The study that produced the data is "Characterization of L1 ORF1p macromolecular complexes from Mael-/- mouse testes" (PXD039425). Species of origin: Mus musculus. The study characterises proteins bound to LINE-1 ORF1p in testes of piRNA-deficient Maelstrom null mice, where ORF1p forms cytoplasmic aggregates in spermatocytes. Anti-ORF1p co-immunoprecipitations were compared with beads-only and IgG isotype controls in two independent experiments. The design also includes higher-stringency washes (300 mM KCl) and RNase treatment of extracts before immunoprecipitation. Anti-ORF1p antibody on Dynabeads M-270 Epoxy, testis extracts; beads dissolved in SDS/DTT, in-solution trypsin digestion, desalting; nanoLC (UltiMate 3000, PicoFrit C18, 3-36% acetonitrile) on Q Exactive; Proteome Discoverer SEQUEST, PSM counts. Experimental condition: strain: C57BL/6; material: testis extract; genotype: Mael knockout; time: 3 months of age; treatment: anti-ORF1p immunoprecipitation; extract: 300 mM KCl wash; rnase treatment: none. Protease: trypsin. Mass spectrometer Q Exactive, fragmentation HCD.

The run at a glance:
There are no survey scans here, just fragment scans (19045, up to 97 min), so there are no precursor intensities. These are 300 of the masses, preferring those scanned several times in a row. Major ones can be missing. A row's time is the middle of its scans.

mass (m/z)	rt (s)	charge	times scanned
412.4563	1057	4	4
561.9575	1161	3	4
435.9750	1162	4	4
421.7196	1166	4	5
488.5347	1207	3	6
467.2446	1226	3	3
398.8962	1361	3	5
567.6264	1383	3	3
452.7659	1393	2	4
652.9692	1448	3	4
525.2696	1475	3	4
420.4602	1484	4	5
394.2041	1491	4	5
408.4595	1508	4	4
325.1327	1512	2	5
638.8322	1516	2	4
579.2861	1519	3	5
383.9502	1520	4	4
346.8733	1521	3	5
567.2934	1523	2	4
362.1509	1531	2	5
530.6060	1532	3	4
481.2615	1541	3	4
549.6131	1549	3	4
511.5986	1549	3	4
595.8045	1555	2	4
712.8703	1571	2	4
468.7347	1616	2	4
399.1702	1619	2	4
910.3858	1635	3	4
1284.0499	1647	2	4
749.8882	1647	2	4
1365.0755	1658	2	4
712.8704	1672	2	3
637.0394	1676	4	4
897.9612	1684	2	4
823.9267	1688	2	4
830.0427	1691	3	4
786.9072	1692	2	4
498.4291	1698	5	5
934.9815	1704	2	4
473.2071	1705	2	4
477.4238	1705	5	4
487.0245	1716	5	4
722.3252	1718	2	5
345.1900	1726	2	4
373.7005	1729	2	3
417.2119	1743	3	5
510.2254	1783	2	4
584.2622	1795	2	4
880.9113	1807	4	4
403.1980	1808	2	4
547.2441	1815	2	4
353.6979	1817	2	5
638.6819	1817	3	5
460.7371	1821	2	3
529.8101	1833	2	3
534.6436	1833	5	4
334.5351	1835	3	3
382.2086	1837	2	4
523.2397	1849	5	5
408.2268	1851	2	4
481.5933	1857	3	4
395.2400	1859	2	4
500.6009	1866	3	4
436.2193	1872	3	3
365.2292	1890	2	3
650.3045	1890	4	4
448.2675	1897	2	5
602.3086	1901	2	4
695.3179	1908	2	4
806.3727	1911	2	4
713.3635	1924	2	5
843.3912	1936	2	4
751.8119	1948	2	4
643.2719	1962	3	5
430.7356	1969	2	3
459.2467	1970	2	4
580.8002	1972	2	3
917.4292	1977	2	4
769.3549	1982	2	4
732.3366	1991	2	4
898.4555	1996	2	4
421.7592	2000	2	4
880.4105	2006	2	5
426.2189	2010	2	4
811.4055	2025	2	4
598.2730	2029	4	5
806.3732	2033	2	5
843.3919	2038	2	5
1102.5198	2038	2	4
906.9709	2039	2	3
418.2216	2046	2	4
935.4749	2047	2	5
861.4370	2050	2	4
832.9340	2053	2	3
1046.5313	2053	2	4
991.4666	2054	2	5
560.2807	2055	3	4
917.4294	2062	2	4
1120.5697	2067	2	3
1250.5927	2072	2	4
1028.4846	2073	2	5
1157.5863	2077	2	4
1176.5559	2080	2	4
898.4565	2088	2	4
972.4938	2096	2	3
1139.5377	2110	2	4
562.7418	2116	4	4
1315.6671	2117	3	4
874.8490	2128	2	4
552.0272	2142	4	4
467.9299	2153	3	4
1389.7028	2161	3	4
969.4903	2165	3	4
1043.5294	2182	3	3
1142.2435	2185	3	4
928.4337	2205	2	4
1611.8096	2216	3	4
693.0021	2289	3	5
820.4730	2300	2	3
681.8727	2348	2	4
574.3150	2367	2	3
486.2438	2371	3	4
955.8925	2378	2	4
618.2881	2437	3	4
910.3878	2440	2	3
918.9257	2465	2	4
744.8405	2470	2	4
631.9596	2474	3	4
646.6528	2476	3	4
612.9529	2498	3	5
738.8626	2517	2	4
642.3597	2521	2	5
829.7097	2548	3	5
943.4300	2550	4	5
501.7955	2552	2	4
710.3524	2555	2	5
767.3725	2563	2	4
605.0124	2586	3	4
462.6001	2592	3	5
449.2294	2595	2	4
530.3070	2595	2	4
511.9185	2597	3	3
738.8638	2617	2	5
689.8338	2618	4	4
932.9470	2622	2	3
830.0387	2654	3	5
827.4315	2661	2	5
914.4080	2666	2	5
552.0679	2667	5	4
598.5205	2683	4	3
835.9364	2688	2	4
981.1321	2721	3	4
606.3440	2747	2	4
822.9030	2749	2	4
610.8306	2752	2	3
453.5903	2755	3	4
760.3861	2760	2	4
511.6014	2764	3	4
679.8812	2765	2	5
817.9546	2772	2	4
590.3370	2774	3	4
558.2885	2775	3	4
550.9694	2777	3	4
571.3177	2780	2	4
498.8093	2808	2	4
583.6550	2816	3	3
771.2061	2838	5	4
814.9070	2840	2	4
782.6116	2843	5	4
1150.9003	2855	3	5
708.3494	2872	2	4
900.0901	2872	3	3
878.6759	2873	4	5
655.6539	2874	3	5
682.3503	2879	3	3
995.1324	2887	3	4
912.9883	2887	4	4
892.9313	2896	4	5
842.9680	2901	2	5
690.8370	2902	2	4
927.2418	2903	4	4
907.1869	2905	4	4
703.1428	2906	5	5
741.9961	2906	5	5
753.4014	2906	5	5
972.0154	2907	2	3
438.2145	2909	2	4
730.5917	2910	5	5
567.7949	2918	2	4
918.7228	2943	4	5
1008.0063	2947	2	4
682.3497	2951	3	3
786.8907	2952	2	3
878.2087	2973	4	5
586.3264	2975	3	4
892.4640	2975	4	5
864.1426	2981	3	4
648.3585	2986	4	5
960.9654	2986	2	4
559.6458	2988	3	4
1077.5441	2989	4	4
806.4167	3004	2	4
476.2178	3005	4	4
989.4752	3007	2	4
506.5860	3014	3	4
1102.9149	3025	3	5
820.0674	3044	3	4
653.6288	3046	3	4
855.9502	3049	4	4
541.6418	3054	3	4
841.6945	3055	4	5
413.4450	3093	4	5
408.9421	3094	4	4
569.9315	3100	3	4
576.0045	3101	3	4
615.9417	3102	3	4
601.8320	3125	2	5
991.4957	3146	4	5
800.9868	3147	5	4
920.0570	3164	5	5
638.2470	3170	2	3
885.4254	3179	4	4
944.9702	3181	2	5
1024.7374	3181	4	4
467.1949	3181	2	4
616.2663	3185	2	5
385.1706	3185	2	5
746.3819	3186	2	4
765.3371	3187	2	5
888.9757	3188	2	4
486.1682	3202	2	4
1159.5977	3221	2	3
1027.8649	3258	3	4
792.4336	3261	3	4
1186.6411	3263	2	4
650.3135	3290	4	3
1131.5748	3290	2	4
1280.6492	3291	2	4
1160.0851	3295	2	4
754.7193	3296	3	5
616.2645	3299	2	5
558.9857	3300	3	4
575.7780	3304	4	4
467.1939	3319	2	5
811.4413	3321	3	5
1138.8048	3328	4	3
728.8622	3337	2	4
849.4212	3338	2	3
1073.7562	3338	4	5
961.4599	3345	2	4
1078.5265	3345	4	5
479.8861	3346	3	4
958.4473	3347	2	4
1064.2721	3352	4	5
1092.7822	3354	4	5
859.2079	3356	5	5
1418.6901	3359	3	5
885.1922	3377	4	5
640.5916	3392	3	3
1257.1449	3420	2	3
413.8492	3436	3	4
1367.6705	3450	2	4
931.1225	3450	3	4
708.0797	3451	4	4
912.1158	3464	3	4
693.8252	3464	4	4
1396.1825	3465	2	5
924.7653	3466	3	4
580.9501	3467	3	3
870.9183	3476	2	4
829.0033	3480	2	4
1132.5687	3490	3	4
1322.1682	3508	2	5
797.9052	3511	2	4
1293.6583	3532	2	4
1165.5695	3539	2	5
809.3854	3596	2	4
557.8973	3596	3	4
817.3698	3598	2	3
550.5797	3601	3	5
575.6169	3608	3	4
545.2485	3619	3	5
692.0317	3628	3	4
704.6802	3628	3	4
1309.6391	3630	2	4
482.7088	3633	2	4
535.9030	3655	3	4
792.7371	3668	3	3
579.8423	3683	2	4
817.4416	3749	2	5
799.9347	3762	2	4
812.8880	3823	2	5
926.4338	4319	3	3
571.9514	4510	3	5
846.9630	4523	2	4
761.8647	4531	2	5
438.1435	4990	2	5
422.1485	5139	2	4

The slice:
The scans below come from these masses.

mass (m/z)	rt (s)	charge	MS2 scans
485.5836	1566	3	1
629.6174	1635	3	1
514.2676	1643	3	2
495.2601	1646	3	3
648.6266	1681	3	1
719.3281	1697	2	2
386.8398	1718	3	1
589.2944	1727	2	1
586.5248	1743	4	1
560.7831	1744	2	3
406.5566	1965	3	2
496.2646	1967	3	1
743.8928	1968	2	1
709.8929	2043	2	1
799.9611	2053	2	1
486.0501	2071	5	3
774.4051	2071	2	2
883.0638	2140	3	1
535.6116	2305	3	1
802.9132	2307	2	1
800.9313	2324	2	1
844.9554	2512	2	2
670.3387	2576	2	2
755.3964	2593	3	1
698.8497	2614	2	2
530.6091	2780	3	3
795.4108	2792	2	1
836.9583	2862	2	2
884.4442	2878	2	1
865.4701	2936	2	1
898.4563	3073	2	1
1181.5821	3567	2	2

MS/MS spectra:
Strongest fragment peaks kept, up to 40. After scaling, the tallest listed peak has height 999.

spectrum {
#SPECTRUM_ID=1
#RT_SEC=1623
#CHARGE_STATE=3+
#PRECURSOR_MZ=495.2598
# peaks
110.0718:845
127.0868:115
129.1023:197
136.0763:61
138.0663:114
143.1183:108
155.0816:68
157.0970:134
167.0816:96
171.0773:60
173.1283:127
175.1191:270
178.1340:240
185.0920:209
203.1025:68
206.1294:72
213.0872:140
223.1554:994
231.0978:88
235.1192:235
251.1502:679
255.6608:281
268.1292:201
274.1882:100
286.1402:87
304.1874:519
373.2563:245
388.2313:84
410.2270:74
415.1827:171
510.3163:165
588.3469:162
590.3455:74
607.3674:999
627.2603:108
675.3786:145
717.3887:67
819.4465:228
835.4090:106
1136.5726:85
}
Assigned peaks:
| m/z | ion |
|---|---|
| 175.1191 | y1 +R |
| 274.1882 | y2 +V |
| 373.2563 | y3 +V |
| 510.3163 | y4 +H |
| 255.6608 | y4^2+ |
| 607.3674 | y5 +P |
| 304.1874 | y5^2+ |
| 819.4465 | y7 +PD |
| 410.2270 | y7^2+ |
| 1136.5726 | y10 +STE |
| 251.1502 | b2 +HL |
| 590.3455 | y5-NH3 |
| 223.1554 | a2 |
| 157.0970 | internal-PS-CO |
| 167.0816 | internal-PS-H2O |
| 185.0920 | internal-PS |
| 203.1025 | internal-TE-CO |
| 213.0872 | internal-PD |
| 231.0978 | internal-TE |
| 235.1192 | internal-PH |
| 268.1292 | internal-PST-H2O |
| 286.1402 | internal-PST |
| 415.1827 | internal-PSTE |
| 627.2603 | internal-PSTEPD |
| 110.0718 | immonium H |
Proposed peptide: HLPSTEPDPHVVR, 0.99

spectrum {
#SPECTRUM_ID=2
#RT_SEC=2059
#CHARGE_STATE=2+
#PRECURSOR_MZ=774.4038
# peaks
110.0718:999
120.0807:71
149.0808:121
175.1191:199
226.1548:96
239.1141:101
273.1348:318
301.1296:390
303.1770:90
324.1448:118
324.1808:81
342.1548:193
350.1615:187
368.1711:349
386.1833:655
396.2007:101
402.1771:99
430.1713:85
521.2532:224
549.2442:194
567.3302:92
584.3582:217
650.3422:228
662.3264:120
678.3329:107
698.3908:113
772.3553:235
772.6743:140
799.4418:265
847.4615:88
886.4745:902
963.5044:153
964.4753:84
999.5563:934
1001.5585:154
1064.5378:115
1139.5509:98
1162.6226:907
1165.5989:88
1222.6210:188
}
Assigned peaks:
| m/z | ion |
|---|---|
| 175.1191 | y1 +R |
| 303.1770 | y2 +Q |
| 584.3582 | y5 +PAL |
| 698.3908 | y6 +N |
| 799.4418 | y7 +T |
| 886.4745 | y8 +S |
| 999.5563 | y9 +L |
| 1162.6226 | y10 +Y |
| 650.3422 | y11^2+ +H |
| 386.1833 | b3 +FTH |
| 549.2442 | b4 +Y |
| 662.3264 | b5 +L |
| 567.3302 | y5-NH3 |
| 368.1711 | b3-H2O |
| 678.3329 | b12-H2O^2+ |
| 521.2532 | a4 |
| 239.1141 | internal-TH |
| 273.1348 | internal-HY-CO |
| 301.1296 | internal-HY |
| 402.1771 | internal-THY |
| 110.0718 | immonium H |
| 120.0807 | immonium F |
Proposed peptide: FTHYLSTNPALQR, 0.99

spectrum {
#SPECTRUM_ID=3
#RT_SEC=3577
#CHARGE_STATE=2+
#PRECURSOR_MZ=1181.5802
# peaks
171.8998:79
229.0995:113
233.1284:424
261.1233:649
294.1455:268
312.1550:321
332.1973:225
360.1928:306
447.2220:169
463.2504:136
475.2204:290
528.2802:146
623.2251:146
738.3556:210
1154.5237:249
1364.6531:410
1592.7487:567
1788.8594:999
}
Assigned peaks:
| m/z | ion |
|---|---|
| 738.3556 | y6 |
| 1154.5237 | y11 |
| 1364.6531 | y13 +PI |
| 1592.7487 | y15 +PM |
| 1788.8594 | y17 +PV |
| 312.1550 | b3 +(+42.01)-ATP |
| 475.2204 | b4 +Y |
| 294.1455 | b3-H2O |
| 447.2220 | a4 |
| 229.0995 | internal-PM |
| 233.1284 | internal-PY-CO |
| 261.1233 | internal-PY |
| 360.1928 | internal-PYV |
Proposed peptide: (+42.01)-ATPYVPVPMPIGNSASSFTNNR, 0.90

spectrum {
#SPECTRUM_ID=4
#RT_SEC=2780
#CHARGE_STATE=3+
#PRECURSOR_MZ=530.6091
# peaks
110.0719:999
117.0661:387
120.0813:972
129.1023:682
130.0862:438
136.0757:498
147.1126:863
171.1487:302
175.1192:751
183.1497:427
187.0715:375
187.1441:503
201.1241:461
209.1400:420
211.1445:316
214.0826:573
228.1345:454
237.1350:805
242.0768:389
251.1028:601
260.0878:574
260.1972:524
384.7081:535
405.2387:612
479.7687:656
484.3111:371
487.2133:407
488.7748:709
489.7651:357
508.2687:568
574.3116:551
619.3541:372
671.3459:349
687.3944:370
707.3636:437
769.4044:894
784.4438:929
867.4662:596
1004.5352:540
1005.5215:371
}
Assigned peaks:
| m/z | ion |
|---|---|
| 175.1192 | y1 +R |
| 671.3459 | y5 |
| 384.7081 | y6^2+ +P |
| 867.4662 | y7 +V |
| 1004.5352 | y8 +H |
| 260.0878 | b2 +(+57.02)-SD |
| 487.2133 | b4 +VQ |
| 242.0768 | b2-H2O |
| 117.0661 | a1 |
| 110.0719 | immonium H |
| 120.0813 | immonium F |
Proposed peptide: (+57.02)-SDVQVHVPTFTFR, 0.75

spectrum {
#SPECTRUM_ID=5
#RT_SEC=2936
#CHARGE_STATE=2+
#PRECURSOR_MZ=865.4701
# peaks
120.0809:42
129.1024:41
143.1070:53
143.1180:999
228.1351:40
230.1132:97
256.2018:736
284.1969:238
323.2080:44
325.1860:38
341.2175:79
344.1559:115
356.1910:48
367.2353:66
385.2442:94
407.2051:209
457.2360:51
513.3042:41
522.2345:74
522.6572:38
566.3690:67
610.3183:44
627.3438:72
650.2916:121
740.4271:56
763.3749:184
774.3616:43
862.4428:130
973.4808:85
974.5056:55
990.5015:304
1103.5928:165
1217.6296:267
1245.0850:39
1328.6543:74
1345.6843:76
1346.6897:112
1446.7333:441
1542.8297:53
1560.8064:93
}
Assigned peaks:
| m/z | ion |
|---|---|
| 407.2051 | y3 +TMR |
| 522.2345 | y4 +D |
| 650.2916 | y5 +Q |
| 763.3749 | y6 +I |
| 862.4428 | y7 +V |
| 990.5015 | y8 +Q |
| 1103.5928 | y9 +I |
| 1217.6296 | y10 +N |
| 1345.6843 | y11 +Q |
| 1446.7333 | y12 +T |
| 284.1969 | b2 +(+57.02)-IL |
| 385.2442 | b3 +T |
| 513.3042 | b4 +Q |
| 627.3438 | b5 +N |
| 740.4271 | b6 +I |
| 973.4808 | y8-NH3 |
| 1328.6543 | y11-NH3 |
| 367.2353 | b3-H2O |
| 610.3183 | b5-NH3 |
| 143.1180 | a1 |
| 256.2018 | a2 |
| 228.1351 | internal-NI |
| 230.1132 | internal-TQ |
| 341.2175 | internal-IQV |
| 344.1559 | internal-TQN |
| 356.1910 | internal-QNI |
| 457.2360 | internal-LTQN |
| 1346.6897 | y11 iso1 |
Proposed peptide: (+57.02)-ILTQNIQVIQDTMR, 0.55

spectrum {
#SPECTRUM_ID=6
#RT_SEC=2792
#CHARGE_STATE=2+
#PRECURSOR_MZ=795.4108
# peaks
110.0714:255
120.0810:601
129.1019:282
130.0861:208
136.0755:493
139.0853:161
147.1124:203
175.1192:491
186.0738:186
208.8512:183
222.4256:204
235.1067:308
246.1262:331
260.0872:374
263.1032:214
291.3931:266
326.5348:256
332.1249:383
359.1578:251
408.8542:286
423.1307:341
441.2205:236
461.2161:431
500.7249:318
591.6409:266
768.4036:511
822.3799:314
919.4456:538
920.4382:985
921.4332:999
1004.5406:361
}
Assigned peaks:
| m/z | ion |
|---|---|
| 175.1192 | y1 +R |
| 768.4036 | y6 |
| 1004.5406 | y8 +HV |
| 260.0872 | b2 +(+57.02)-SD |
| 359.1578 | b3 +V |
| 919.4456 | b8 |
| 110.0714 | immonium H |
| 120.0810 | immonium F |
Proposed peptide: (+57.02)-SDVQVHVPTFTFR, 0.50; else SD(+57.02)VQVHVPTFTFR, 0.15
The site of the modification is ambiguous.

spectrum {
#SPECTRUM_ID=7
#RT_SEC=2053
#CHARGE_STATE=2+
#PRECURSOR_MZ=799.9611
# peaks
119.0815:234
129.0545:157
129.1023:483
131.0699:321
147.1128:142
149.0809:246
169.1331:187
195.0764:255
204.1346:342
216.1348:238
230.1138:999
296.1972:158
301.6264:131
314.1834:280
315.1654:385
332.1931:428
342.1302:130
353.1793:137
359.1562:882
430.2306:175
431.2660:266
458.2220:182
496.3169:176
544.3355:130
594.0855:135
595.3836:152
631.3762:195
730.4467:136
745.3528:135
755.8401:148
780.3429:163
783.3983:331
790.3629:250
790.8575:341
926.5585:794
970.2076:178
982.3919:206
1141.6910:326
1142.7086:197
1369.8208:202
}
Assigned peaks:
| m/z | ion |
|---|---|
| 147.1128 | y1 +K |
| 204.1346 | y2 +G |
| 332.1931 | y3 +Q |
| 431.2660 | y4 +V |
| 631.3762 | y6 +SL |
| 730.4467 | y7 +V |
| 926.5585 | y9 +PV |
| 1141.6910 | y11 +SK |
| 1369.8208 | y13 +EV |
| 230.1138 | b2 +TQ |
| 359.1562 | b3 +E |
| 458.2220 | b4 +V |
| 129.1023 | y1-H2O |
| 314.1834 | y3-H2O |
| 315.1654 | y3-NH3 |
| 342.1302 | b3-NH3 |
| 430.2306 | a4 |
| 216.1348 | internal-SK |
| 296.1972 | internal-PVV |
| 496.3169 | internal-PVVSL |
| 595.3836 | internal-PVVSLV |
Proposed peptide: TQEVSKPVVSLVQGK, 0.99

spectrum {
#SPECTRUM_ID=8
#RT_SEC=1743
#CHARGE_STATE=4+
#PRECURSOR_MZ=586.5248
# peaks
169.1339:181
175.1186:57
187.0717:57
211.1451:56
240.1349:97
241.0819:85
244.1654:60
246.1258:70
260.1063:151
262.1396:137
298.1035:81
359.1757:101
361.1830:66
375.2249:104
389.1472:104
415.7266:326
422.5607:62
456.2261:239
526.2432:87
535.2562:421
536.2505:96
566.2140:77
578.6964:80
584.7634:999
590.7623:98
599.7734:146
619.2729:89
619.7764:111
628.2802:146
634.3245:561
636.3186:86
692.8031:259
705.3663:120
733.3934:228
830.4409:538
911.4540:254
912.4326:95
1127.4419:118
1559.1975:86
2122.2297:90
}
Assigned peaks:
| m/z | ion |
|---|---|
| 262.1396 | y2 +DK |
| 375.2249 | y3 +L |
| 535.2562 | y4 +C(+57.02) |
| 634.3245 | y5 +V |
| 733.3934 | y6 +V |
| 830.4409 | y7 +P |
| 415.7266 | y7^2+ |
| 599.7734 | b11^2+ |
| 628.2802 | b12^2+ +G |
| 692.8031 | b13^2+ +E |
| 536.2505 | y9-NH3^2+ |
| 240.1349 | b2-H2O |
| 526.2432 | b10-H2O^2+ |
| 590.7623 | b11-H2O^2+ |
| 619.2729 | b12-H2O^2+ |
| 187.0717 | internal-EG |
| 260.1063 | internal-VC(+57.02) |
| 359.1757 | internal-VVC(+57.02) |
| 389.1472 | internal-C(+57.02)LD |
| 456.2261 | internal-PVVC(+57.02) |
| 619.7764 | b12-H2O^2+ iso1 |
Proposed peptide: KETASQHEGTEGEEPVVC(+57.02)LDK, 0.90

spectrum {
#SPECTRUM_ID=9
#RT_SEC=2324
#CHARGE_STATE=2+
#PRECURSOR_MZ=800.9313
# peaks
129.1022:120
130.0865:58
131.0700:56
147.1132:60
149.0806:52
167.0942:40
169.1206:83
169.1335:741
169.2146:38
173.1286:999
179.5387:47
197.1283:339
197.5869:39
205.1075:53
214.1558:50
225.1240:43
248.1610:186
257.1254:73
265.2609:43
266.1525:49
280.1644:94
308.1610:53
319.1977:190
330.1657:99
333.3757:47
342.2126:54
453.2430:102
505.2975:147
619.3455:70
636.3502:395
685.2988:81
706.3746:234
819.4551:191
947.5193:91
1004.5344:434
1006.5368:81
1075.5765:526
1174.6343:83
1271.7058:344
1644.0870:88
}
Assigned peaks:
| m/z | ion |
|---|---|
| 147.1132 | y1 +K |
| 248.1610 | y2 +T |
| 319.1977 | y3 +A |
| 505.2975 | y5 +SV |
| 619.3455 | y6 +N |
| 706.3746 | y7 +S |
| 819.4551 | y8 +L |
| 947.5193 | y9 +Q |
| 1004.5344 | y10 +G |
| 1075.5765 | y11 +A |
| 1174.6343 | y12 +V |
| 1271.7058 | y13 +P |
| 636.3502 | y13^2+ |
| 330.1657 | b3 +SLE |
| 129.1022 | y1-H2O |
| 130.0865 | y1-NH3 |
| 173.1286 | a2 |
| 169.1335 | internal-PV-CO |
| 197.1283 | internal-PV |
| 257.1254 | internal-AGQ |
| 453.2430 | internal-PVAGQ |
Proposed peptide: SLEPVAGQLSNSVATK, 0.99

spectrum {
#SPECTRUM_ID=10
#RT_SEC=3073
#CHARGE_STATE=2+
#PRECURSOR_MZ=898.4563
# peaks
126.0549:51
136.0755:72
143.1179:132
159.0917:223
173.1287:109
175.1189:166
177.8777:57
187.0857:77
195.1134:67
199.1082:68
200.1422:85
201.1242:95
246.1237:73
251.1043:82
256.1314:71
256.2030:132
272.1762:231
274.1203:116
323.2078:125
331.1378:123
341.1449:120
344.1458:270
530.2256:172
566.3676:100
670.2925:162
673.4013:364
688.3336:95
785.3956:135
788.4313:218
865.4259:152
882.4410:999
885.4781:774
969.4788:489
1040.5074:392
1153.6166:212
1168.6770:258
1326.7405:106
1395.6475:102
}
Assigned peaks:
| m/z | ion |
|---|---|
| 175.1189 | y1 +R |
| 688.3336 | y7 |
| 785.3956 | y8 +P |
| 882.4410 | y9 +P |
| 969.4788 | y10 +S |
| 1040.5074 | y11 +A |
| 1153.6166 | y12 +L |
| 530.2256 | b4 |
| 865.4259 | y9-NH3 |
| 272.1762 | a2 |
| 195.1134 | internal-PP |
| 256.1314 | internal-ASP |
| 344.1458 | internal-LDD |
| 159.0917 | immonium W |
Proposed peptide: WLDDLLASPPPNSGSAR, 0.99

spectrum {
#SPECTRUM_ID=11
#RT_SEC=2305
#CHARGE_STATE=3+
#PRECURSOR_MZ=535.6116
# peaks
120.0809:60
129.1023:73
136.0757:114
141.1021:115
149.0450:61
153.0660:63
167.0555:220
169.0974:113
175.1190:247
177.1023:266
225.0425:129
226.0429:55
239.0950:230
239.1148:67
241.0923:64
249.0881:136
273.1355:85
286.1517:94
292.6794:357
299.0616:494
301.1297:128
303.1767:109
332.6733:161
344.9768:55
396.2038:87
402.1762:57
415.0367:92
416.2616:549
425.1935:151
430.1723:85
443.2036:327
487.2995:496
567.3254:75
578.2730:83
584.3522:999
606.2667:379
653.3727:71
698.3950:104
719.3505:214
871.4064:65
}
Compared with scan 2, the neutral mass is about 57.02 Da heavier. Recurring here: scan 2's y1, y2, y5 and y6. Moved by the same mass: that scan's b3 to 443.2036, b4 to 606.2667, b5 to 719.3505.
Assigned peaks:
| m/z | ion |
|---|---|
| 175.1190 | y1 +R |
| 303.1767 | y2 +Q |
| 416.2616 | y3 +L |
| 487.2995 | y4 +A |
| 584.3522 | y5 +P |
| 292.6794 | y5^2+ |
| 698.3950 | y6 +N |
| 443.2036 | b3 +(+57.02)-FTH |
| 606.2667 | b4 +Y |
| 719.3505 | b5 +L |
| 286.1517 | y2-NH3 |
| 567.3254 | y5-NH3 |
| 425.1935 | b3-H2O |
| 177.1023 | a1 |
| 578.2730 | a4 |
| 141.1021 | internal-PA-CO |
| 169.0974 | internal-PA |
| 239.1148 | internal-TH |
| 273.1355 | internal-HY-CO |
| 301.1297 | internal-HY |
| 402.1762 | internal-THY |
| 120.0809 | immonium F |
| 136.0757 | immonium Y |
Proposed peptide: (+57.02)-FTHYLSTNPALQR, 0.60; else FTH(+57.02)YLSTNPALQR, 0.10
The site of the modification is ambiguous.

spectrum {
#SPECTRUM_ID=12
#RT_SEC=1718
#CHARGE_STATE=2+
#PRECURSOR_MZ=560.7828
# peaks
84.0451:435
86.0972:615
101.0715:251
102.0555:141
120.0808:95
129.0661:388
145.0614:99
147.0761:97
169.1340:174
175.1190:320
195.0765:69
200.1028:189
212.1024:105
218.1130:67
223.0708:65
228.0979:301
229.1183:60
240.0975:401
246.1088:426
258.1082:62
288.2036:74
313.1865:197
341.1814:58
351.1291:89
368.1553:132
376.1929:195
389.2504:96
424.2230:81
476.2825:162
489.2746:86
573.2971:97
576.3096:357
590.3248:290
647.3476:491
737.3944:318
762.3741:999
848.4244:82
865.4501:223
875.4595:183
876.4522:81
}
Assigned peaks:
| m/z | ion |
|---|---|
| 175.1190 | y1 +R |
| 376.1929 | y3 +SN |
| 489.2746 | y4 +I |
| 576.3096 | y5 +S |
| 647.3476 | y6 +A |
| 762.3741 | y7 +D |
| 875.4595 | y8 +I |
| 145.0614 | b2 +SG |
| 246.1088 | b3 +T |
| 228.0979 | b3-H2O |
| 341.1814 | b4-H2O |
| 218.1130 | a3 |
| 229.1183 | internal-ID |
| 86.0972 | immonium L/I |
Proposed peptide: SGTIDASISNR, 0.99
Looks chimeric with: EQQFNSTIR/2 at m/z 561.78, with b2 258.1082, y2 288.2036, y3 389.2504, y4 476.2825, y5 590.3248, y6 737.3944, y7 865.4501

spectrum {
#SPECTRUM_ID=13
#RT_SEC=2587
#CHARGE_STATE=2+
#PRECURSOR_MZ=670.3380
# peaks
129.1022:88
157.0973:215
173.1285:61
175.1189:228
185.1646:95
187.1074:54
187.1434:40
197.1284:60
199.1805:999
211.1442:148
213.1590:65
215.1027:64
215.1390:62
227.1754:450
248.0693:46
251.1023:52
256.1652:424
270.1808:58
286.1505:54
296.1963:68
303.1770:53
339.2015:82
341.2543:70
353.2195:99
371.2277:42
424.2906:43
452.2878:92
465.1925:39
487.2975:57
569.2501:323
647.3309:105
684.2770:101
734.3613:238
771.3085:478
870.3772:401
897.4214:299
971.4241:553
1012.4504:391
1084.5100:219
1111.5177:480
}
Assigned peaks:
| m/z | ion |
|---|---|
| 175.1189 | y1 +R |
| 569.2501 | y4 +SC(+57.02)F |
| 684.2770 | y5 +D |
| 771.3085 | y6 +S |
| 870.3772 | y7 +V |
| 971.4241 | y8 +T |
| 1084.5100 | y9 +L |
| 157.0973 | b2 +VG |
| 256.1652 | b3 +V |
| 465.1925 | y3-NH3 |
| 452.2878 | b5-H2O |
| 129.1022 | a2 |
| 185.1646 | internal-VL-CO |
| 187.1074 | internal-VS |
| 187.1434 | internal-LT-CO |
| 197.1284 | internal-LT-H2O |
| 213.1590 | internal-VL |
| 215.1390 | internal-LT |
| 248.0693 | internal-SC(+57.02) |
| 270.1808 | internal-GVL |
| 371.2277 | internal-GVLT |
Proposed peptide: VGVLTVSDSC(+57.02)FR, 0.99

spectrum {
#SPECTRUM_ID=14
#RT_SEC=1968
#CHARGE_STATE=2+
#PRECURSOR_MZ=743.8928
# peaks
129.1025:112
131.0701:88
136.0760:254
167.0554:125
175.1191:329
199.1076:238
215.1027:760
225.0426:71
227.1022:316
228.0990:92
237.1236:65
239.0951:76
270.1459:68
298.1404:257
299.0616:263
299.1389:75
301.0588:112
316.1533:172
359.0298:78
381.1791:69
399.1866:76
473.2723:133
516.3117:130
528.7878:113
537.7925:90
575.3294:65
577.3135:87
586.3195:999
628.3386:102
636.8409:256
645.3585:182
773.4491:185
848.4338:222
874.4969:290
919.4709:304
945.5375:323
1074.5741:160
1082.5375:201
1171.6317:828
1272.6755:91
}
Assigned peaks:
| m/z | ion |
|---|---|
| 175.1191 | y1 +R |
| 516.3117 | y4 +VIE |
| 645.3585 | y5 +E |
| 773.4491 | y6 +K |
| 874.4969 | y7 +T |
| 945.5375 | y8 +A |
| 473.2723 | y8^2+ |
| 1074.5741 | y9 +E |
| 537.7925 | y9^2+ |
| 1171.6317 | y10 +P |
| 586.3195 | y10^2+ |
| 1272.6755 | y11 +T |
| 636.8409 | y11^2+ |
| 215.1027 | b2 +DV |
| 316.1533 | b3 +T |
| 628.3386 | y5-NH3 |
| 528.7878 | y9-H2O^2+ |
| 577.3135 | y10-H2O^2+ |
| 298.1404 | b3-H2O |
| 199.1076 | internal-TP |
| 227.1022 | internal-PE |
| 399.1866 | internal-TPEA |
Proposed peptide: DVTPEATKEVIER, 0.99

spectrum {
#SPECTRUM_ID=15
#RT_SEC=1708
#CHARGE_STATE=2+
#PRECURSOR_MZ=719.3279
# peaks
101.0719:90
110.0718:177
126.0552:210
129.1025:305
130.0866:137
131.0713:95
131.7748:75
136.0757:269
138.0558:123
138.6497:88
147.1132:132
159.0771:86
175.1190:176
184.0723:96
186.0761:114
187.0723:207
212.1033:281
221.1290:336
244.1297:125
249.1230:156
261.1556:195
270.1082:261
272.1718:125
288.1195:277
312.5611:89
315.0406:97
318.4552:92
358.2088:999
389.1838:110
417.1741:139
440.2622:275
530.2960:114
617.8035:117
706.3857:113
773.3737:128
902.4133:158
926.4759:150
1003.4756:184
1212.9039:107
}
Assigned peaks:
| m/z | ion |
|---|---|
| 147.1132 | y1 +K |
| 261.1556 | y2 +N |
| 358.2088 | y3 +P |
| 530.2960 | y5 +AT |
| 773.3737 | y7 +EN |
| 902.4133 | y8 +E |
| 1003.4756 | y9 +T |
| 187.0723 | b2 +AD |
| 288.1195 | b3 +T |
| 129.1025 | y1-H2O |
| 130.0866 | y1-NH3 |
| 244.1297 | y2-NH3 |
| 270.1082 | b3-H2O |
| 417.1741 | b4-H2O |
| 159.0771 | a2 |
| 212.1033 | internal-PN |
| 221.1290 | internal-TF-CO |
| 249.1230 | internal-TF |
Proposed peptide: ADTFTEENATPNK, 0.99

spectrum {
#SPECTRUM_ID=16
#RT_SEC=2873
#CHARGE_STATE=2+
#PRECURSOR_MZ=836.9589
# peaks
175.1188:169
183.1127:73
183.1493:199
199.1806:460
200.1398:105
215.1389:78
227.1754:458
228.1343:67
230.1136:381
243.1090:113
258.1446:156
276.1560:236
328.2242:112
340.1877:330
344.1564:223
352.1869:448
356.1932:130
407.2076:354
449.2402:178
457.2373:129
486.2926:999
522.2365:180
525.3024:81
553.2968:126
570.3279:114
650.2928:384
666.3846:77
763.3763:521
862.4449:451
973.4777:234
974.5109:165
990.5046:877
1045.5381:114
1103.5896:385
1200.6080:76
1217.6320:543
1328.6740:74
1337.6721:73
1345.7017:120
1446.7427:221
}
Assigned peaks:
| m/z | ion |
|---|---|
| 175.1188 | y1 +R |
| 407.2076 | y3 +TM |
| 522.2365 | y4 +D |
| 650.2928 | y5 +Q |
| 763.3763 | y6 +I |
| 862.4449 | y7 +V |
| 990.5046 | y8 +Q |
| 1103.5896 | y9 +I |
| 1217.6320 | y10 +N |
| 1345.7017 | y11 +Q |
| 1446.7427 | y12 +T |
| 227.1754 | b2 +IL |
| 328.2242 | b3 +T |
| 570.3279 | b5 +QN |
| 973.4777 | y8-NH3 |
| 1200.6080 | y10-NH3 |
| 1328.6740 | y11-NH3 |
| 553.2968 | b5-NH3 |
| 666.3846 | b6-NH3 |
| 199.1806 | a2 |
| 200.1398 | internal-NI-CO |
| 215.1389 | internal-LT |
| 228.1343 | internal-NI |
| 230.1136 | internal-TQ |
| 243.1090 | internal-QN |
| 344.1564 | internal-TQN |
| 356.1932 | internal-QNI |
| 457.2373 | internal-LTQN |
Proposed peptide: ILTQNIQVIQDTMR, 0.99

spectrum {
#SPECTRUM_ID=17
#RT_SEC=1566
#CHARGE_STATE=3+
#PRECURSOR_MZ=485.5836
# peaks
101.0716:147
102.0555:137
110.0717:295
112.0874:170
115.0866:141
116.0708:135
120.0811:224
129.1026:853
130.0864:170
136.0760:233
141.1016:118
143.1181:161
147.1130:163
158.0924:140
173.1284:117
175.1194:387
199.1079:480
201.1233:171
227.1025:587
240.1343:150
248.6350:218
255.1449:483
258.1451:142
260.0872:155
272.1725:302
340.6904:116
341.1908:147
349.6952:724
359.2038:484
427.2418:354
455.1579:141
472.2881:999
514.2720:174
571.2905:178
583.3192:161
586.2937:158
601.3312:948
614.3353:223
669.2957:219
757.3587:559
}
Assigned peaks:
| m/z | ion |
|---|---|
| 175.1194 | y1 +R |
| 272.1725 | y2 +P |
| 359.2038 | y3 +S |
| 472.2881 | y4 +L |
| 601.3312 | y5 +E |
| 349.6952 | y6^2+ +P |
| 427.2418 | b4 |
| 514.2720 | b5 +S |
| 571.2905 | b6 +G |
| 757.3587 | b8 +DA |
| 158.0924 | y1-NH3 |
| 255.1449 | y2-NH3 |
| 341.1908 | y3-H2O |
| 583.3192 | y5-H2O |
| 340.6904 | y6-H2O^2+ |
| 120.0811 | b2-NH3^2+ |
| 248.6350 | b5-H2O^2+ |
| 669.2957 | b7-NH3 |
| 173.1284 | internal-LS-CO |
| 199.1079 | internal-PE-CO |
| 201.1233 | internal-LS |
| 227.1025 | internal-PE |
| 260.0872 | internal-SGD |
| 102.0555 | immonium E |
| 112.0874 | immonium R-NH3 |
Proposed peptide: RVGNSGDAPELSPR, 0.99

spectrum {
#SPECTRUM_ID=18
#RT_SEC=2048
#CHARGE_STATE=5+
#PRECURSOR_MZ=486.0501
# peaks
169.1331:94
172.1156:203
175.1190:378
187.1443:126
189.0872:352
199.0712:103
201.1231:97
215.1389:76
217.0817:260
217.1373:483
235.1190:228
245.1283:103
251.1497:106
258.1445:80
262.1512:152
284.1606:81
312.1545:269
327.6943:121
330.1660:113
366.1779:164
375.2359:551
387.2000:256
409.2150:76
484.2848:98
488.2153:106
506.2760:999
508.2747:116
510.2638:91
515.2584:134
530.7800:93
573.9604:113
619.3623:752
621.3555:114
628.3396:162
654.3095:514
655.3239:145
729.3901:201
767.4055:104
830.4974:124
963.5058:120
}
Assigned peaks:
| m/z | ion |
|---|---|
| 175.1190 | y1 +R |
| 387.2000 | y3 +PD |
| 515.2584 | y4 +Q |
| 628.3396 | y5 +L |
| 729.3901 | y6 +T |
| 963.5058 | y8 +PH |
| 530.7800 | y9^2+ +P |
| 573.9604 | y15^3+ |
| 245.1283 | b2 +MI |
| 655.3239 | b11^2+ |
| 217.1373 | a2 |
| 366.1779 | internal-DLH |
Proposed peptide: MIDLHPHLNTHGPPHTLQPDR, 0.99

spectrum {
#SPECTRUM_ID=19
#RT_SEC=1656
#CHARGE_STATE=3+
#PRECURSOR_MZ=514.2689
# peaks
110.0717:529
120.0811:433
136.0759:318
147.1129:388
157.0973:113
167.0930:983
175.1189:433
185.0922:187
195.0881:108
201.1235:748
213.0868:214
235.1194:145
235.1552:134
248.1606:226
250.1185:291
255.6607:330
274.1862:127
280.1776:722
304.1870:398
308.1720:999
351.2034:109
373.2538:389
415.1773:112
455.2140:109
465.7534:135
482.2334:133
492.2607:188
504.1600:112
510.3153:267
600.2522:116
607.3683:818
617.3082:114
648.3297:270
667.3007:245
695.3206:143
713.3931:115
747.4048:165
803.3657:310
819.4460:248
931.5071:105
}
Against scan 1, this peptide measures about 57.03 Da heavier. Recurring here: scan 1's y1, y2, y3, y4, y4^2+, y5, y5^2+ and y7. Shifted by that mass: scan 1's b2 to 308.1720.
Assigned peaks:
| m/z | ion |
|---|---|
| 175.1189 | y1 +R |
| 274.1862 | y2 +V |
| 373.2538 | y3 +V |
| 510.3153 | y4 +H |
| 255.6607 | y4^2+ |
| 607.3683 | y5 +P |
| 304.1870 | y5^2+ |
| 819.4460 | y7 +PD |
| 617.3082 | y11^2+ |
| 195.0881 | b1 +(+57.02)-H |
| 308.1720 | b2 +L |
| 492.2607 | b4 +PS |
| 167.0930 | a1 |
| 280.1776 | a2 |
| 157.0973 | internal-PS-CO |
| 185.0922 | internal-PS |
| 213.0868 | internal-PD |
| 235.1194 | internal-PH |
| 110.0717 | immonium H |
Proposed peptide: (+57.02)-HLPSTEPDPHVVR, 0.70; else H(+57.02)LPSTEPDPHVVR, 0.15
The site of the modification is ambiguous.

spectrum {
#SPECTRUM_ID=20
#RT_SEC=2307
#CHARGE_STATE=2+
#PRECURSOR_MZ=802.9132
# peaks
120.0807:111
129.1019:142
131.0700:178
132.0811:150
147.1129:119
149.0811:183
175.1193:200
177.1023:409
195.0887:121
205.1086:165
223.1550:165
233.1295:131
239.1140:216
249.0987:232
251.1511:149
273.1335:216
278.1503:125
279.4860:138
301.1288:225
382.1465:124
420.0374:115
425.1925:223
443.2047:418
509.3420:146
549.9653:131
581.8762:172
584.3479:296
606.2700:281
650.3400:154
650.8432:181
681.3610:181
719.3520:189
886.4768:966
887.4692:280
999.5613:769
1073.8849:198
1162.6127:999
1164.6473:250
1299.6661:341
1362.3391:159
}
Relative to scan 2, the neutral mass is about 57.02 Da heavier. Shared peaks include that scan's y1, y5, y8, y9, y10 and y11^2+. Moved by the same mass: that scan's b3 to 443.2047, b4 to 606.2700, b5 to 719.3520.
Assigned peaks:
| m/z | ion |
|---|---|
| 175.1193 | y1 +R |
| 584.3479 | y5 |
| 886.4768 | y8 +STN |
| 999.5613 | y9 +L |
| 1162.6127 | y10 +Y |
| 1299.6661 | y11 +H |
| 650.3400 | y11^2+ |
| 443.2047 | b3 +(+57.02)-FTH |
| 606.2700 | b4 +Y |
| 719.3520 | b5 +L |
| 681.3610 | y6-NH3 |
| 425.1925 | b3-H2O |
| 177.1023 | a1 |
| 278.1503 | a2 |
| 239.1140 | internal-TH |
| 273.1335 | internal-HY-CO |
| 301.1288 | internal-HY |
| 120.0807 | immonium F |
| 650.8432 | y11^2+ iso1 |
Proposed peptide: (+57.02)-FTHYLSTNPALQR, 0.65

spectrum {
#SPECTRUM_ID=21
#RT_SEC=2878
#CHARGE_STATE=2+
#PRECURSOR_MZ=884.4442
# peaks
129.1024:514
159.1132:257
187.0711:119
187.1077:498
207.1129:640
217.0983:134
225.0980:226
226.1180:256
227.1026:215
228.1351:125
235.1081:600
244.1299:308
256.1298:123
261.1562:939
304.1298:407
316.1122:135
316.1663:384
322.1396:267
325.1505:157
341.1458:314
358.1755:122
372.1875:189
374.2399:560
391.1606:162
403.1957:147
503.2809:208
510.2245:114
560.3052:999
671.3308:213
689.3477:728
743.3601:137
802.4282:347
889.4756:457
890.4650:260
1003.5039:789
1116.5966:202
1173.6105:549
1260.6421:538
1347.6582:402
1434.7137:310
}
Assigned peaks:
| m/z | ion |
|---|---|
| 261.1562 | y2 +NK |
| 374.2399 | y3 +I |
| 503.2809 | y4 +E |
| 560.3052 | y5 +G |
| 689.3477 | y6 +E |
| 802.4282 | y7 +L |
| 1003.5039 | y9 +NS |
| 1116.5966 | y10 +L |
| 1173.6105 | y11 +G |
| 1260.6421 | y12 +S |
| 1347.6582 | y13 +S |
| 1434.7137 | y14 +S |
| 187.1077 | b2 +VS |
| 129.1024 | y1-H2O |
| 244.1299 | y2-NH3 |
| 671.3308 | y6-H2O |
| 316.1663 | b3-H2O |
| 403.1957 | b4-H2O |
| 159.1132 | a2 |
| 187.0711 | internal-EG |
| 207.1129 | internal-SF-CO |
| 217.0983 | internal-SF-H2O |
| 228.1351 | internal-LN |
| 235.1081 | internal-SF |
| 304.1298 | internal-SFS-H2O |
| 316.1122 | internal-EGE |
| 322.1396 | internal-SFS |
| 372.1875 | internal-SGLN |
Proposed peptide: VSFSSSGLNSLEGEINK, 0.99

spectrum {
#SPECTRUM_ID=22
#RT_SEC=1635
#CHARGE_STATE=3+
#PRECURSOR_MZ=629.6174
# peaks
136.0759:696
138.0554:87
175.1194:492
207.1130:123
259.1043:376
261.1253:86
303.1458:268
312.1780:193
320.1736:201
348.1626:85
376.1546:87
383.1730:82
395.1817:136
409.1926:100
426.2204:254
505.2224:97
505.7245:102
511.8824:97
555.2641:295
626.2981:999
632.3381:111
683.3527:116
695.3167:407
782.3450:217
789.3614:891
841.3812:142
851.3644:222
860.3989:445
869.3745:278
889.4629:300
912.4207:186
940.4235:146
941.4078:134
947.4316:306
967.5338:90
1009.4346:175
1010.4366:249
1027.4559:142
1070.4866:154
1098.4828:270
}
Assigned peaks:
| m/z | ion |
|---|---|
| 175.1194 | y1 +R |
| 312.1780 | y2 +H |
| 426.2204 | y3 +N |
| 555.2641 | y4 +E |
| 626.2981 | y5 +A |
| 789.3614 | y6 +Y |
| 395.1817 | y6^2+ |
| 860.3989 | y7 +A |
| 947.4316 | y8 +S |
| 320.1736 | b2 +YR |
| 695.3167 | b5 +PYD |
| 348.1626 | b5^2+ |
| 782.3450 | b6 +S |
| 869.3745 | b7 +S |
| 940.4235 | b8 +A |
| 1027.4559 | b9 +S |
| 1098.4828 | b10 +A |
| 409.1926 | y3-NH3 |
| 303.1458 | b2-NH3 |
| 851.3644 | b7-H2O |
| 1009.4346 | b9-H2O |
| 1010.4366 | b9-NH3 |
| 505.2224 | b9-H2O^2+ |
| 841.3812 | a7 |
| 912.4207 | a8 |
| 1070.4866 | a10 |
| 261.1253 | internal-PY |
| 136.0759 | immonium Y |
| 505.7245 | b9-H2O^2+ iso1 |
Proposed peptide: YRPYDSSASAYAENHR, 0.99

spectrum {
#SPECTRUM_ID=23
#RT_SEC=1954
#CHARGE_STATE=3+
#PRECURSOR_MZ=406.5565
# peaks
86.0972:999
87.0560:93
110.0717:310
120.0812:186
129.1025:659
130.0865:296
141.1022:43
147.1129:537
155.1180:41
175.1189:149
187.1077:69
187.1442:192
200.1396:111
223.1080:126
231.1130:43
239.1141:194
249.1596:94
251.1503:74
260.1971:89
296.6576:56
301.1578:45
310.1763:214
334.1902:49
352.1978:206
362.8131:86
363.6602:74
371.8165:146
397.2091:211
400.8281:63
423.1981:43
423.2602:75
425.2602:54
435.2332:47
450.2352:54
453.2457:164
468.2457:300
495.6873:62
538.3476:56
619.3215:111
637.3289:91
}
Assigned peaks:
| m/z | ion |
|---|---|
| 147.1129 | y1 +K |
| 310.1763 | y2 +Y |
| 397.2091 | y3 +S |
| 468.2457 | y4 +A |
| 352.1978 | b3 +TIH |
| 453.2457 | b4 +T |
| 637.3289 | b6 +PS |
| 129.1025 | y1-H2O |
| 130.0865 | y1-NH3 |
| 450.2352 | y4-H2O |
| 334.1902 | b3-H2O |
| 435.2332 | b4-H2O |
| 619.3215 | b6-H2O |
| 187.1442 | a2 |
| 239.1141 | internal-HT |
| 251.1503 | internal-IH |
| 423.1981 | internal-HTPS |
| 86.0972 | immonium L/I |
| 110.0717 | immonium H |
Proposed peptide: TIHTPSLASYK, 0.98

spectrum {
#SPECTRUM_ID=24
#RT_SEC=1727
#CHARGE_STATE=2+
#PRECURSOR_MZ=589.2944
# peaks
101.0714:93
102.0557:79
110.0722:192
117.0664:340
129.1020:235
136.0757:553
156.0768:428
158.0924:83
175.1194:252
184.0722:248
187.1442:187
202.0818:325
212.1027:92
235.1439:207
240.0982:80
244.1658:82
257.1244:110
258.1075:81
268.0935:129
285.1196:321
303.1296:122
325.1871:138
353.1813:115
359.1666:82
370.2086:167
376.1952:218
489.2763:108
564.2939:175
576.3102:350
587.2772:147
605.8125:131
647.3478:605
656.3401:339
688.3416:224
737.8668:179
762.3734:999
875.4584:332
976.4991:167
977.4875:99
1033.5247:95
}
Compared with scan 12, this peptide measures about 57.02 Da heavier. The peaks in common include that scan's y1, y3, y4, y5, y6, y7 and y8. Shifted by that mass: that scan's b2 to 202.0818, b3 to 303.1296.
Assigned peaks:
| m/z | ion |
|---|---|
| 175.1194 | y1 +R |
| 376.1952 | y3 +SN |
| 489.2763 | y4 +I |
| 576.3102 | y5 +S |
| 647.3478 | y6 +A |
| 762.3734 | y7 +D |
| 875.4584 | y8 +I |
| 976.4991 | y9 +T |
| 1033.5247 | y10 +G |
| 202.0818 | b2 +(+57.02)-SG |
| 303.1296 | b3 +T |
| 158.0924 | y1-NH3 |
| 359.1666 | y3-NH3 |
| 184.0722 | b2-H2O |
| 285.1196 | b3-H2O |
| 117.0664 | a1 |
Proposed peptide: (+57.02)-SGTIDASISNR, 0.90

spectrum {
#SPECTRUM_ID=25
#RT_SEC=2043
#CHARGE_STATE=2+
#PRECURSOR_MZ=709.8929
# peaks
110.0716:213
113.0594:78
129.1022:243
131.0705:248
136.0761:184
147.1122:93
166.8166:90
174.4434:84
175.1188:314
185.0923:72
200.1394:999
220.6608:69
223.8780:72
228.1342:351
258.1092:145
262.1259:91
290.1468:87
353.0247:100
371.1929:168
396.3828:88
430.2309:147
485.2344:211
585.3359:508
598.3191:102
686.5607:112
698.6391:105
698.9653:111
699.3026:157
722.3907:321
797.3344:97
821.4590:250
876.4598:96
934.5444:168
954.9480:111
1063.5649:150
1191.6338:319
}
Assigned peaks:
| m/z | ion |
|---|---|
| 175.1188 | y1 +R |
| 290.1468 | y2 +D |
| 585.3359 | y5 +PVV |
| 722.3907 | y6 +H |
| 821.4590 | y7 +V |
| 934.5444 | y8 +L |
| 1191.6338 | y10 +QE |
| 228.1342 | b2 +(+57.02)-AV |
| 485.2344 | b4 +QE |
| 598.3191 | b5 +L |
| 200.1394 | a2 |
| 258.1092 | internal-QE |
| 371.1929 | internal-QEL |
| 110.0716 | immonium H |
Proposed peptide: (+57.02)-AVQELVHPVVDR, 0.70

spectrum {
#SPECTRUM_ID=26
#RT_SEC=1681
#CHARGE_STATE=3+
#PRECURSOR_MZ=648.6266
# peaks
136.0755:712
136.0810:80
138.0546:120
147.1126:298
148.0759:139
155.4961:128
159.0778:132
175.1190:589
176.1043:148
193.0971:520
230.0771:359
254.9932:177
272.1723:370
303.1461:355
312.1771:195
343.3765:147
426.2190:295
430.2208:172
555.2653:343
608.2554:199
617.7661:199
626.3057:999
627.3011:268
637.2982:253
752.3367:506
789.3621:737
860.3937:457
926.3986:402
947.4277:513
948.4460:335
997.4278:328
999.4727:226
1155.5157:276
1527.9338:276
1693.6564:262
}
Against scan 22, this peptide measures about 57.03 Da heavier. The peaks in common include that scan's y1, y2, y3, y4, y5, y6, y7 and y8. Shifted by that mass: that scan's b5 to 752.3367, b7 to 926.3986, b10 to 1155.5157.
Assigned peaks:
| m/z | ion |
|---|---|
| 175.1190 | y1 +R |
| 312.1771 | y2 +H |
| 426.2190 | y3 +N |
| 555.2653 | y4 +E |
| 626.3057 | y5 +A |
| 789.3621 | y6 +Y |
| 860.3937 | y7 +A |
| 947.4277 | y8 +S |
| 637.2982 | b4 |
| 752.3367 | b5 +D |
| 926.3986 | b7 +SS |
| 997.4278 | b8 +A |
| 1155.5157 | b10 +SA |
| 193.0971 | a1 |
| 159.0778 | internal-SA |
| 136.0755 | immonium Y |
Proposed peptide: (+57.02)-YRPYDSSASAYAENHR, 0.55; else YRPYD(+57.02)SSASAYAENHR, 0.05
The site of the modification is ambiguous.

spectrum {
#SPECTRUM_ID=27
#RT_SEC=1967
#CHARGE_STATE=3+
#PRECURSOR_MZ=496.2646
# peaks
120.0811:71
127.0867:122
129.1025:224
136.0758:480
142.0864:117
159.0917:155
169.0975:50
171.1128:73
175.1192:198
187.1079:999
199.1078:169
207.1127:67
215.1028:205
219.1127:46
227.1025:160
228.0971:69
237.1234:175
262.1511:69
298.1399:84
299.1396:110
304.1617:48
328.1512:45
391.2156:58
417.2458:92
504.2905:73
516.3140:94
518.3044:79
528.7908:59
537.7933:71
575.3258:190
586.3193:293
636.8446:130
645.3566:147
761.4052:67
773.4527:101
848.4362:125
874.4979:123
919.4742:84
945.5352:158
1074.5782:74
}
The same neutral mass as scan 14, in a different charge state and at about the same time. Shared peaks include that scan's y5, y6, y7, y8, y9, y9^2+, y10^2+ and y11^2+.
Assigned peaks:
| m/z | ion |
|---|---|
| 175.1192 | y1 +R |
| 304.1617 | y2 +E |
| 417.2458 | y3 +I |
| 516.3140 | y4 +V |
| 645.3566 | y5 +E |
| 773.4527 | y6 +K |
| 874.4979 | y7 +T |
| 945.5352 | y8 +A |
| 1074.5782 | y9 +E |
| 537.7933 | y9^2+ |
| 586.3193 | y10^2+ +P |
| 391.2156 | y10^3+ |
| 636.8446 | y11^2+ +T |
| 215.1028 | b2 +DV |
| 528.7908 | y9-H2O^2+ |
| 298.1399 | b3-H2O |
| 187.1079 | a2 |
| 171.1128 | internal-TP-CO |
| 199.1078 | internal-TP |
| 227.1025 | internal-PE |
| 328.1512 | internal-TPE |
Proposed peptide: DVTPEATKEVIER, 0.99

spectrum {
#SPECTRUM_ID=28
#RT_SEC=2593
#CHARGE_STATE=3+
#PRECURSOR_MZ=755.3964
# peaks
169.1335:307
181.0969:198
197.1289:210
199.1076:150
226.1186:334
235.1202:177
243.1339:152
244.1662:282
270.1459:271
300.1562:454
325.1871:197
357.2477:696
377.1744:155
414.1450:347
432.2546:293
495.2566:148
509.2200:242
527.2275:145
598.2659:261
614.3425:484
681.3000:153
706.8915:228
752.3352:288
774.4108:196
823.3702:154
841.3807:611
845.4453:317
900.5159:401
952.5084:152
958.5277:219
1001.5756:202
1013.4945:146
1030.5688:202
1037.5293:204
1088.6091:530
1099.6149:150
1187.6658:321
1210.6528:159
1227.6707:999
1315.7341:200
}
Assigned peaks:
| m/z | ion |
|---|---|
| 432.2546 | y3 +REK |
| 774.4108 | y6 +QVD |
| 845.4453 | y7 +A |
| 958.5277 | y8 +L |
| 1227.6707 | y11 +PTA |
| 614.3425 | y11^2+ |
| 414.1450 | b3 +(+42.01)-M(+15.99)HS |
| 527.2275 | b4 +L |
| 598.2659 | b5 +A |
| 841.3807 | b8 +TAA |
| 1210.6528 | y11-NH3 |
| 509.2200 | b4-H2O |
| 681.3000 | b6-H2O |
| 752.3352 | b7-H2O |
| 823.3702 | b8-H2O |
| 169.1335 | internal-PV-CO |
| 181.0969 | internal-PT-H2O |
| 197.1289 | internal-PV |
| 199.1076 | internal-PT |
| 270.1459 | internal-PTA |
Proposed peptide: (+42.01)-M(+15.99)HSLATAAPVPTALAQVDREK, 0.90

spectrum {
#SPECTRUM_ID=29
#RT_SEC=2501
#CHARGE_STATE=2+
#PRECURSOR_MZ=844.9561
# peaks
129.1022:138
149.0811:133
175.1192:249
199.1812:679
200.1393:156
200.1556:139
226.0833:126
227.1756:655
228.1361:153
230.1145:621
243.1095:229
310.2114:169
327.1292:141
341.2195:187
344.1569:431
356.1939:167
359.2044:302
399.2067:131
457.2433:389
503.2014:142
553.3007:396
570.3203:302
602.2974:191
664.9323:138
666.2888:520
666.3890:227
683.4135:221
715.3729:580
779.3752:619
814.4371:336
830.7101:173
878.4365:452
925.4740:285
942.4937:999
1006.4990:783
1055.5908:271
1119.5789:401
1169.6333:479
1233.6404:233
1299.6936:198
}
Against scan 16, the neutral mass is about 15.99 Da heavier. The peaks in common include that scan's b2, b5 and y1. Moved by the same mass: that scan's y5 to 666.2888, y6 to 779.3752, y7 to 878.4365, y8 to 1006.4990, y9 to 1119.5789.
Assigned peaks:
| m/z | ion |
|---|---|
| 175.1192 | y1 +R |
| 666.2888 | y5 |
| 779.3752 | y6 +I |
| 878.4365 | y7 +V |
| 1006.4990 | y8 +Q |
| 1119.5789 | y9 +I |
| 1233.6404 | y10 +N |
| 227.1756 | b2 +IL |
| 570.3203 | b5 +TQN |
| 683.4135 | b6 +I |
| 359.2044 | y3-CH4SO |
| 715.3729 | y6-CH4SO |
| 814.4371 | y7-CH4SO |
| 1055.5908 | y9-CH4SO |
| 1169.6333 | y10-CH4SO |
| 310.2114 | b3-H2O |
| 553.3007 | b5-NH3 |
| 666.3890 | b6-NH3 |
| 199.1812 | a2 |
| 200.1393 | internal-NI-CO |
| 228.1361 | internal-NI |
| 230.1145 | internal-TQ |
| 243.1095 | internal-QN |
| 341.2195 | internal-IQV |
| 344.1569 | internal-TQN |
| 356.1939 | internal-QNI |
| 457.2433 | internal-LTQN |
Proposed peptide: ILTQNIQVIQDTM(+15.99)R, 0.99

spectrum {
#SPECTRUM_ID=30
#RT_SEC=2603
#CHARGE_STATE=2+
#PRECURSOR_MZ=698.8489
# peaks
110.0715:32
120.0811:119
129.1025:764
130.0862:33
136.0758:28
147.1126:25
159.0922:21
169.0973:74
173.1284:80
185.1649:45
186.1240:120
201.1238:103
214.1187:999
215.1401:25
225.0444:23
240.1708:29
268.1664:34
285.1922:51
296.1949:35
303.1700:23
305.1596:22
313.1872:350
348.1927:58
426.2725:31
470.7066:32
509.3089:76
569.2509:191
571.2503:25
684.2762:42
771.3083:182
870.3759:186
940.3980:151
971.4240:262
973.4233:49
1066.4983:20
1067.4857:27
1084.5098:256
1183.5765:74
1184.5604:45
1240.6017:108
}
Compared with scan 13, the neutral mass is about 57.02 Da heavier. Recurring here: that scan's y4, y5, y6, y7, y8 and y9. Moved by the same mass: scan 13's b2 to 214.1187, b3 to 313.1872.
Assigned peaks:
| m/z | ion |
|---|---|
| 569.2509 | y4 |
| 684.2762 | y5 +D |
| 771.3083 | y6 +S |
| 870.3759 | y7 +V |
| 971.4240 | y8 +T |
| 1084.5098 | y9 +L |
| 1183.5765 | y10 +V |
| 1240.6017 | y11 +G |
| 214.1187 | b2 +(+57.02)-VG |
| 313.1872 | b3 +V |
| 426.2725 | b4 +L |
| 305.1596 | y2-NH3 |
| 1066.4983 | y9-H2O |
| 1067.4857 | y9-NH3 |
| 509.3089 | b5-H2O |
| 129.1025 | a1 |
| 186.1240 | a2 |
| 285.1922 | a3 |
| 173.1284 | internal-TV-CO |
| 201.1238 | internal-TV |
| 215.1401 | internal-LT |
| 120.0811 | immonium F |
Proposed peptide: (+57.02)-VGVLTVSDSC(+57.02)FR, 0.90

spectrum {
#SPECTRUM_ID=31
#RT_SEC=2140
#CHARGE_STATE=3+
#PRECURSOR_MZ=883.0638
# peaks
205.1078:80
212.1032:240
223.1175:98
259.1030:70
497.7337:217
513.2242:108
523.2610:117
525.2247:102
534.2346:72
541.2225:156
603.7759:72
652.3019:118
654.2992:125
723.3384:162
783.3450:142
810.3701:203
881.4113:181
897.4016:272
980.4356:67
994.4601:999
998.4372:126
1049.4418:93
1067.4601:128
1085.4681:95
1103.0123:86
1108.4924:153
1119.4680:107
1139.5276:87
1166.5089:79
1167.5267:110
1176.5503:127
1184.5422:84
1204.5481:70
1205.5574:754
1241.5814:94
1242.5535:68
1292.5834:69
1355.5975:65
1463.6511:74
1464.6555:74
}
Assigned peaks:
| m/z | ion |
|---|---|
| 523.2610 | y4 |
| 652.3019 | y5 +E |
| 723.3384 | y6 +A |
| 810.3701 | y7 +S |
| 994.4601 | y9 +PS |
| 497.7337 | y9^2+ |
| 1108.4924 | y10 +N |
| 1205.5574 | y11 +P |
| 1292.5834 | y12 +S |
| 1463.6511 | y14 +GN |
| 541.2225 | b5 |
| 654.2992 | b6 +L |
| 783.3450 | b7 +E |
| 897.4016 | b8 +N |
| 998.4372 | b9 +T |
| 1085.4681 | b10 +S |
| 1184.5422 | b11 +V |
| 1355.5975 | b13 +GN |
| 980.4356 | b9-H2O |
| 1067.4601 | b10-H2O |
| 534.2346 | b10-H2O^2+ |
| 1166.5089 | b11-H2O |
| 1167.5267 | b11-NH3 |
| 513.2242 | a5 |
| 212.1032 | internal-PN |
| 259.1030 | internal-GNS |
| 1464.6555 | y14 iso1 |
Proposed peptide: SVC(+57.02)GHLENTSVGNSPNPSSAENSFR, 0.99

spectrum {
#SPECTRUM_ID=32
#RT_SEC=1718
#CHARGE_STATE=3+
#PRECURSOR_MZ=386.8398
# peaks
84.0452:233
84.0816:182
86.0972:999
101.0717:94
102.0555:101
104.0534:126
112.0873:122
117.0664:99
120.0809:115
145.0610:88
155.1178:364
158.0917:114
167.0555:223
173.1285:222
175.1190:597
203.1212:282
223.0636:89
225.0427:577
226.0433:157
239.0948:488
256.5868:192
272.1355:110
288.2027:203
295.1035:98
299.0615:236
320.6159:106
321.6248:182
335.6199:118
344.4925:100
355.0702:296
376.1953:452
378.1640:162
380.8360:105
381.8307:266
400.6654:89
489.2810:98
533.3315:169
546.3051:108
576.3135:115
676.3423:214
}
Compared with scan 24, this peptide measures about 19.08 Da lighter. Recurring here: scan 24's y1, y3, y4 and y5.
Assigned peaks:
| m/z | ion |
|---|---|
| 175.1190 | y1 +R |
| 376.1953 | y3 +SN |
| 489.2810 | y4 +I |
| 576.3135 | y5 +S |
| 400.6654 | y7^2+ +D(+37.95)A |
| 145.0610 | b2 +SG |
| 158.0917 | y1-NH3 |
| 272.1355 | y2-NH3 |
| 117.0664 | a2 |
| 380.8360 | precursor-H2O^3+ |
| 86.0972 | immonium L/I |
| 112.0873 | immonium R-NH3 |
Proposed peptide: SGTIDASISNR and a calcium ion in place of two protons (+37.947 Da), position not fixed by the fragments, 0.90

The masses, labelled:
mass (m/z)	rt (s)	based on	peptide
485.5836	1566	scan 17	RVGNSGDAPELSPR
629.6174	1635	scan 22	YRPYDSSASAYAENHR
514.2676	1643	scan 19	(+57.02)-HLPSTEPDPHVVR (site uncertain)
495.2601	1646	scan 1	HLPSTEPDPHVVR
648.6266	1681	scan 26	(+57.02)-YRPYDSSASAYAENHR (uncertain)
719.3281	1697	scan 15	ADTFTEENATPNK
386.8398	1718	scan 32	SGTIDASISNR plus a calcium ion in place of two protons (+37.947 Da), site not determined
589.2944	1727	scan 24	(+57.02)-SGTIDASISNR
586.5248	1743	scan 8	KETASQHEGTEGEEPVVC(+57.02)LDK
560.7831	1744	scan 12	SGTIDASISNR
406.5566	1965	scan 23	TIHTPSLASYK
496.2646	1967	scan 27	DVTPEATKEVIER
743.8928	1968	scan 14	DVTPEATKEVIER
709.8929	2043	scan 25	(+57.02)-AVQELVHPVVDR (uncertain)
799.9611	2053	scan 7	TQEVSKPVVSLVQGK
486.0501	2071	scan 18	MIDLHPHLNTHGPPHTLQPDR
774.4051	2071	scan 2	FTHYLSTNPALQR
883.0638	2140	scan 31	SVC(+57.02)GHLENTSVGNSPNPSSAENSFR
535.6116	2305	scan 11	(+57.02)-FTHYLSTNPALQR (uncertain)
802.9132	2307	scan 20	(+57.02)-FTHYLSTNPALQR (uncertain)
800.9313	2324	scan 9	SLEPVAGQLSNSVATK
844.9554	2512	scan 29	ILTQNIQVIQDTM(+15.99)R
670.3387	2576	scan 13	VGVLTVSDSC(+57.02)FR
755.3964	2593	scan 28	(+42.01)-M(+15.99)HSLATAAPVPTALAQVDREK
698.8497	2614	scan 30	(+57.02)-VGVLTVSDSC(+57.02)FR
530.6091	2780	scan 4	(+57.02)-SDVQVHVPTFTFR (uncertain)
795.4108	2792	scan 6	(+57.02)-SDVQVHVPTFTFR (uncertain)
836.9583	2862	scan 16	ILTQNIQVIQDTMR
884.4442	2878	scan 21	VSFSSSGLNSLEGEINK
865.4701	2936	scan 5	(+57.02)-ILTQNIQVIQDTMR (uncertain)
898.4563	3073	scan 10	WLDDLLASPPPNSGSAR
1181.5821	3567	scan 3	(+42.01)-ATPYVPVPMPIGNSASSFTNNR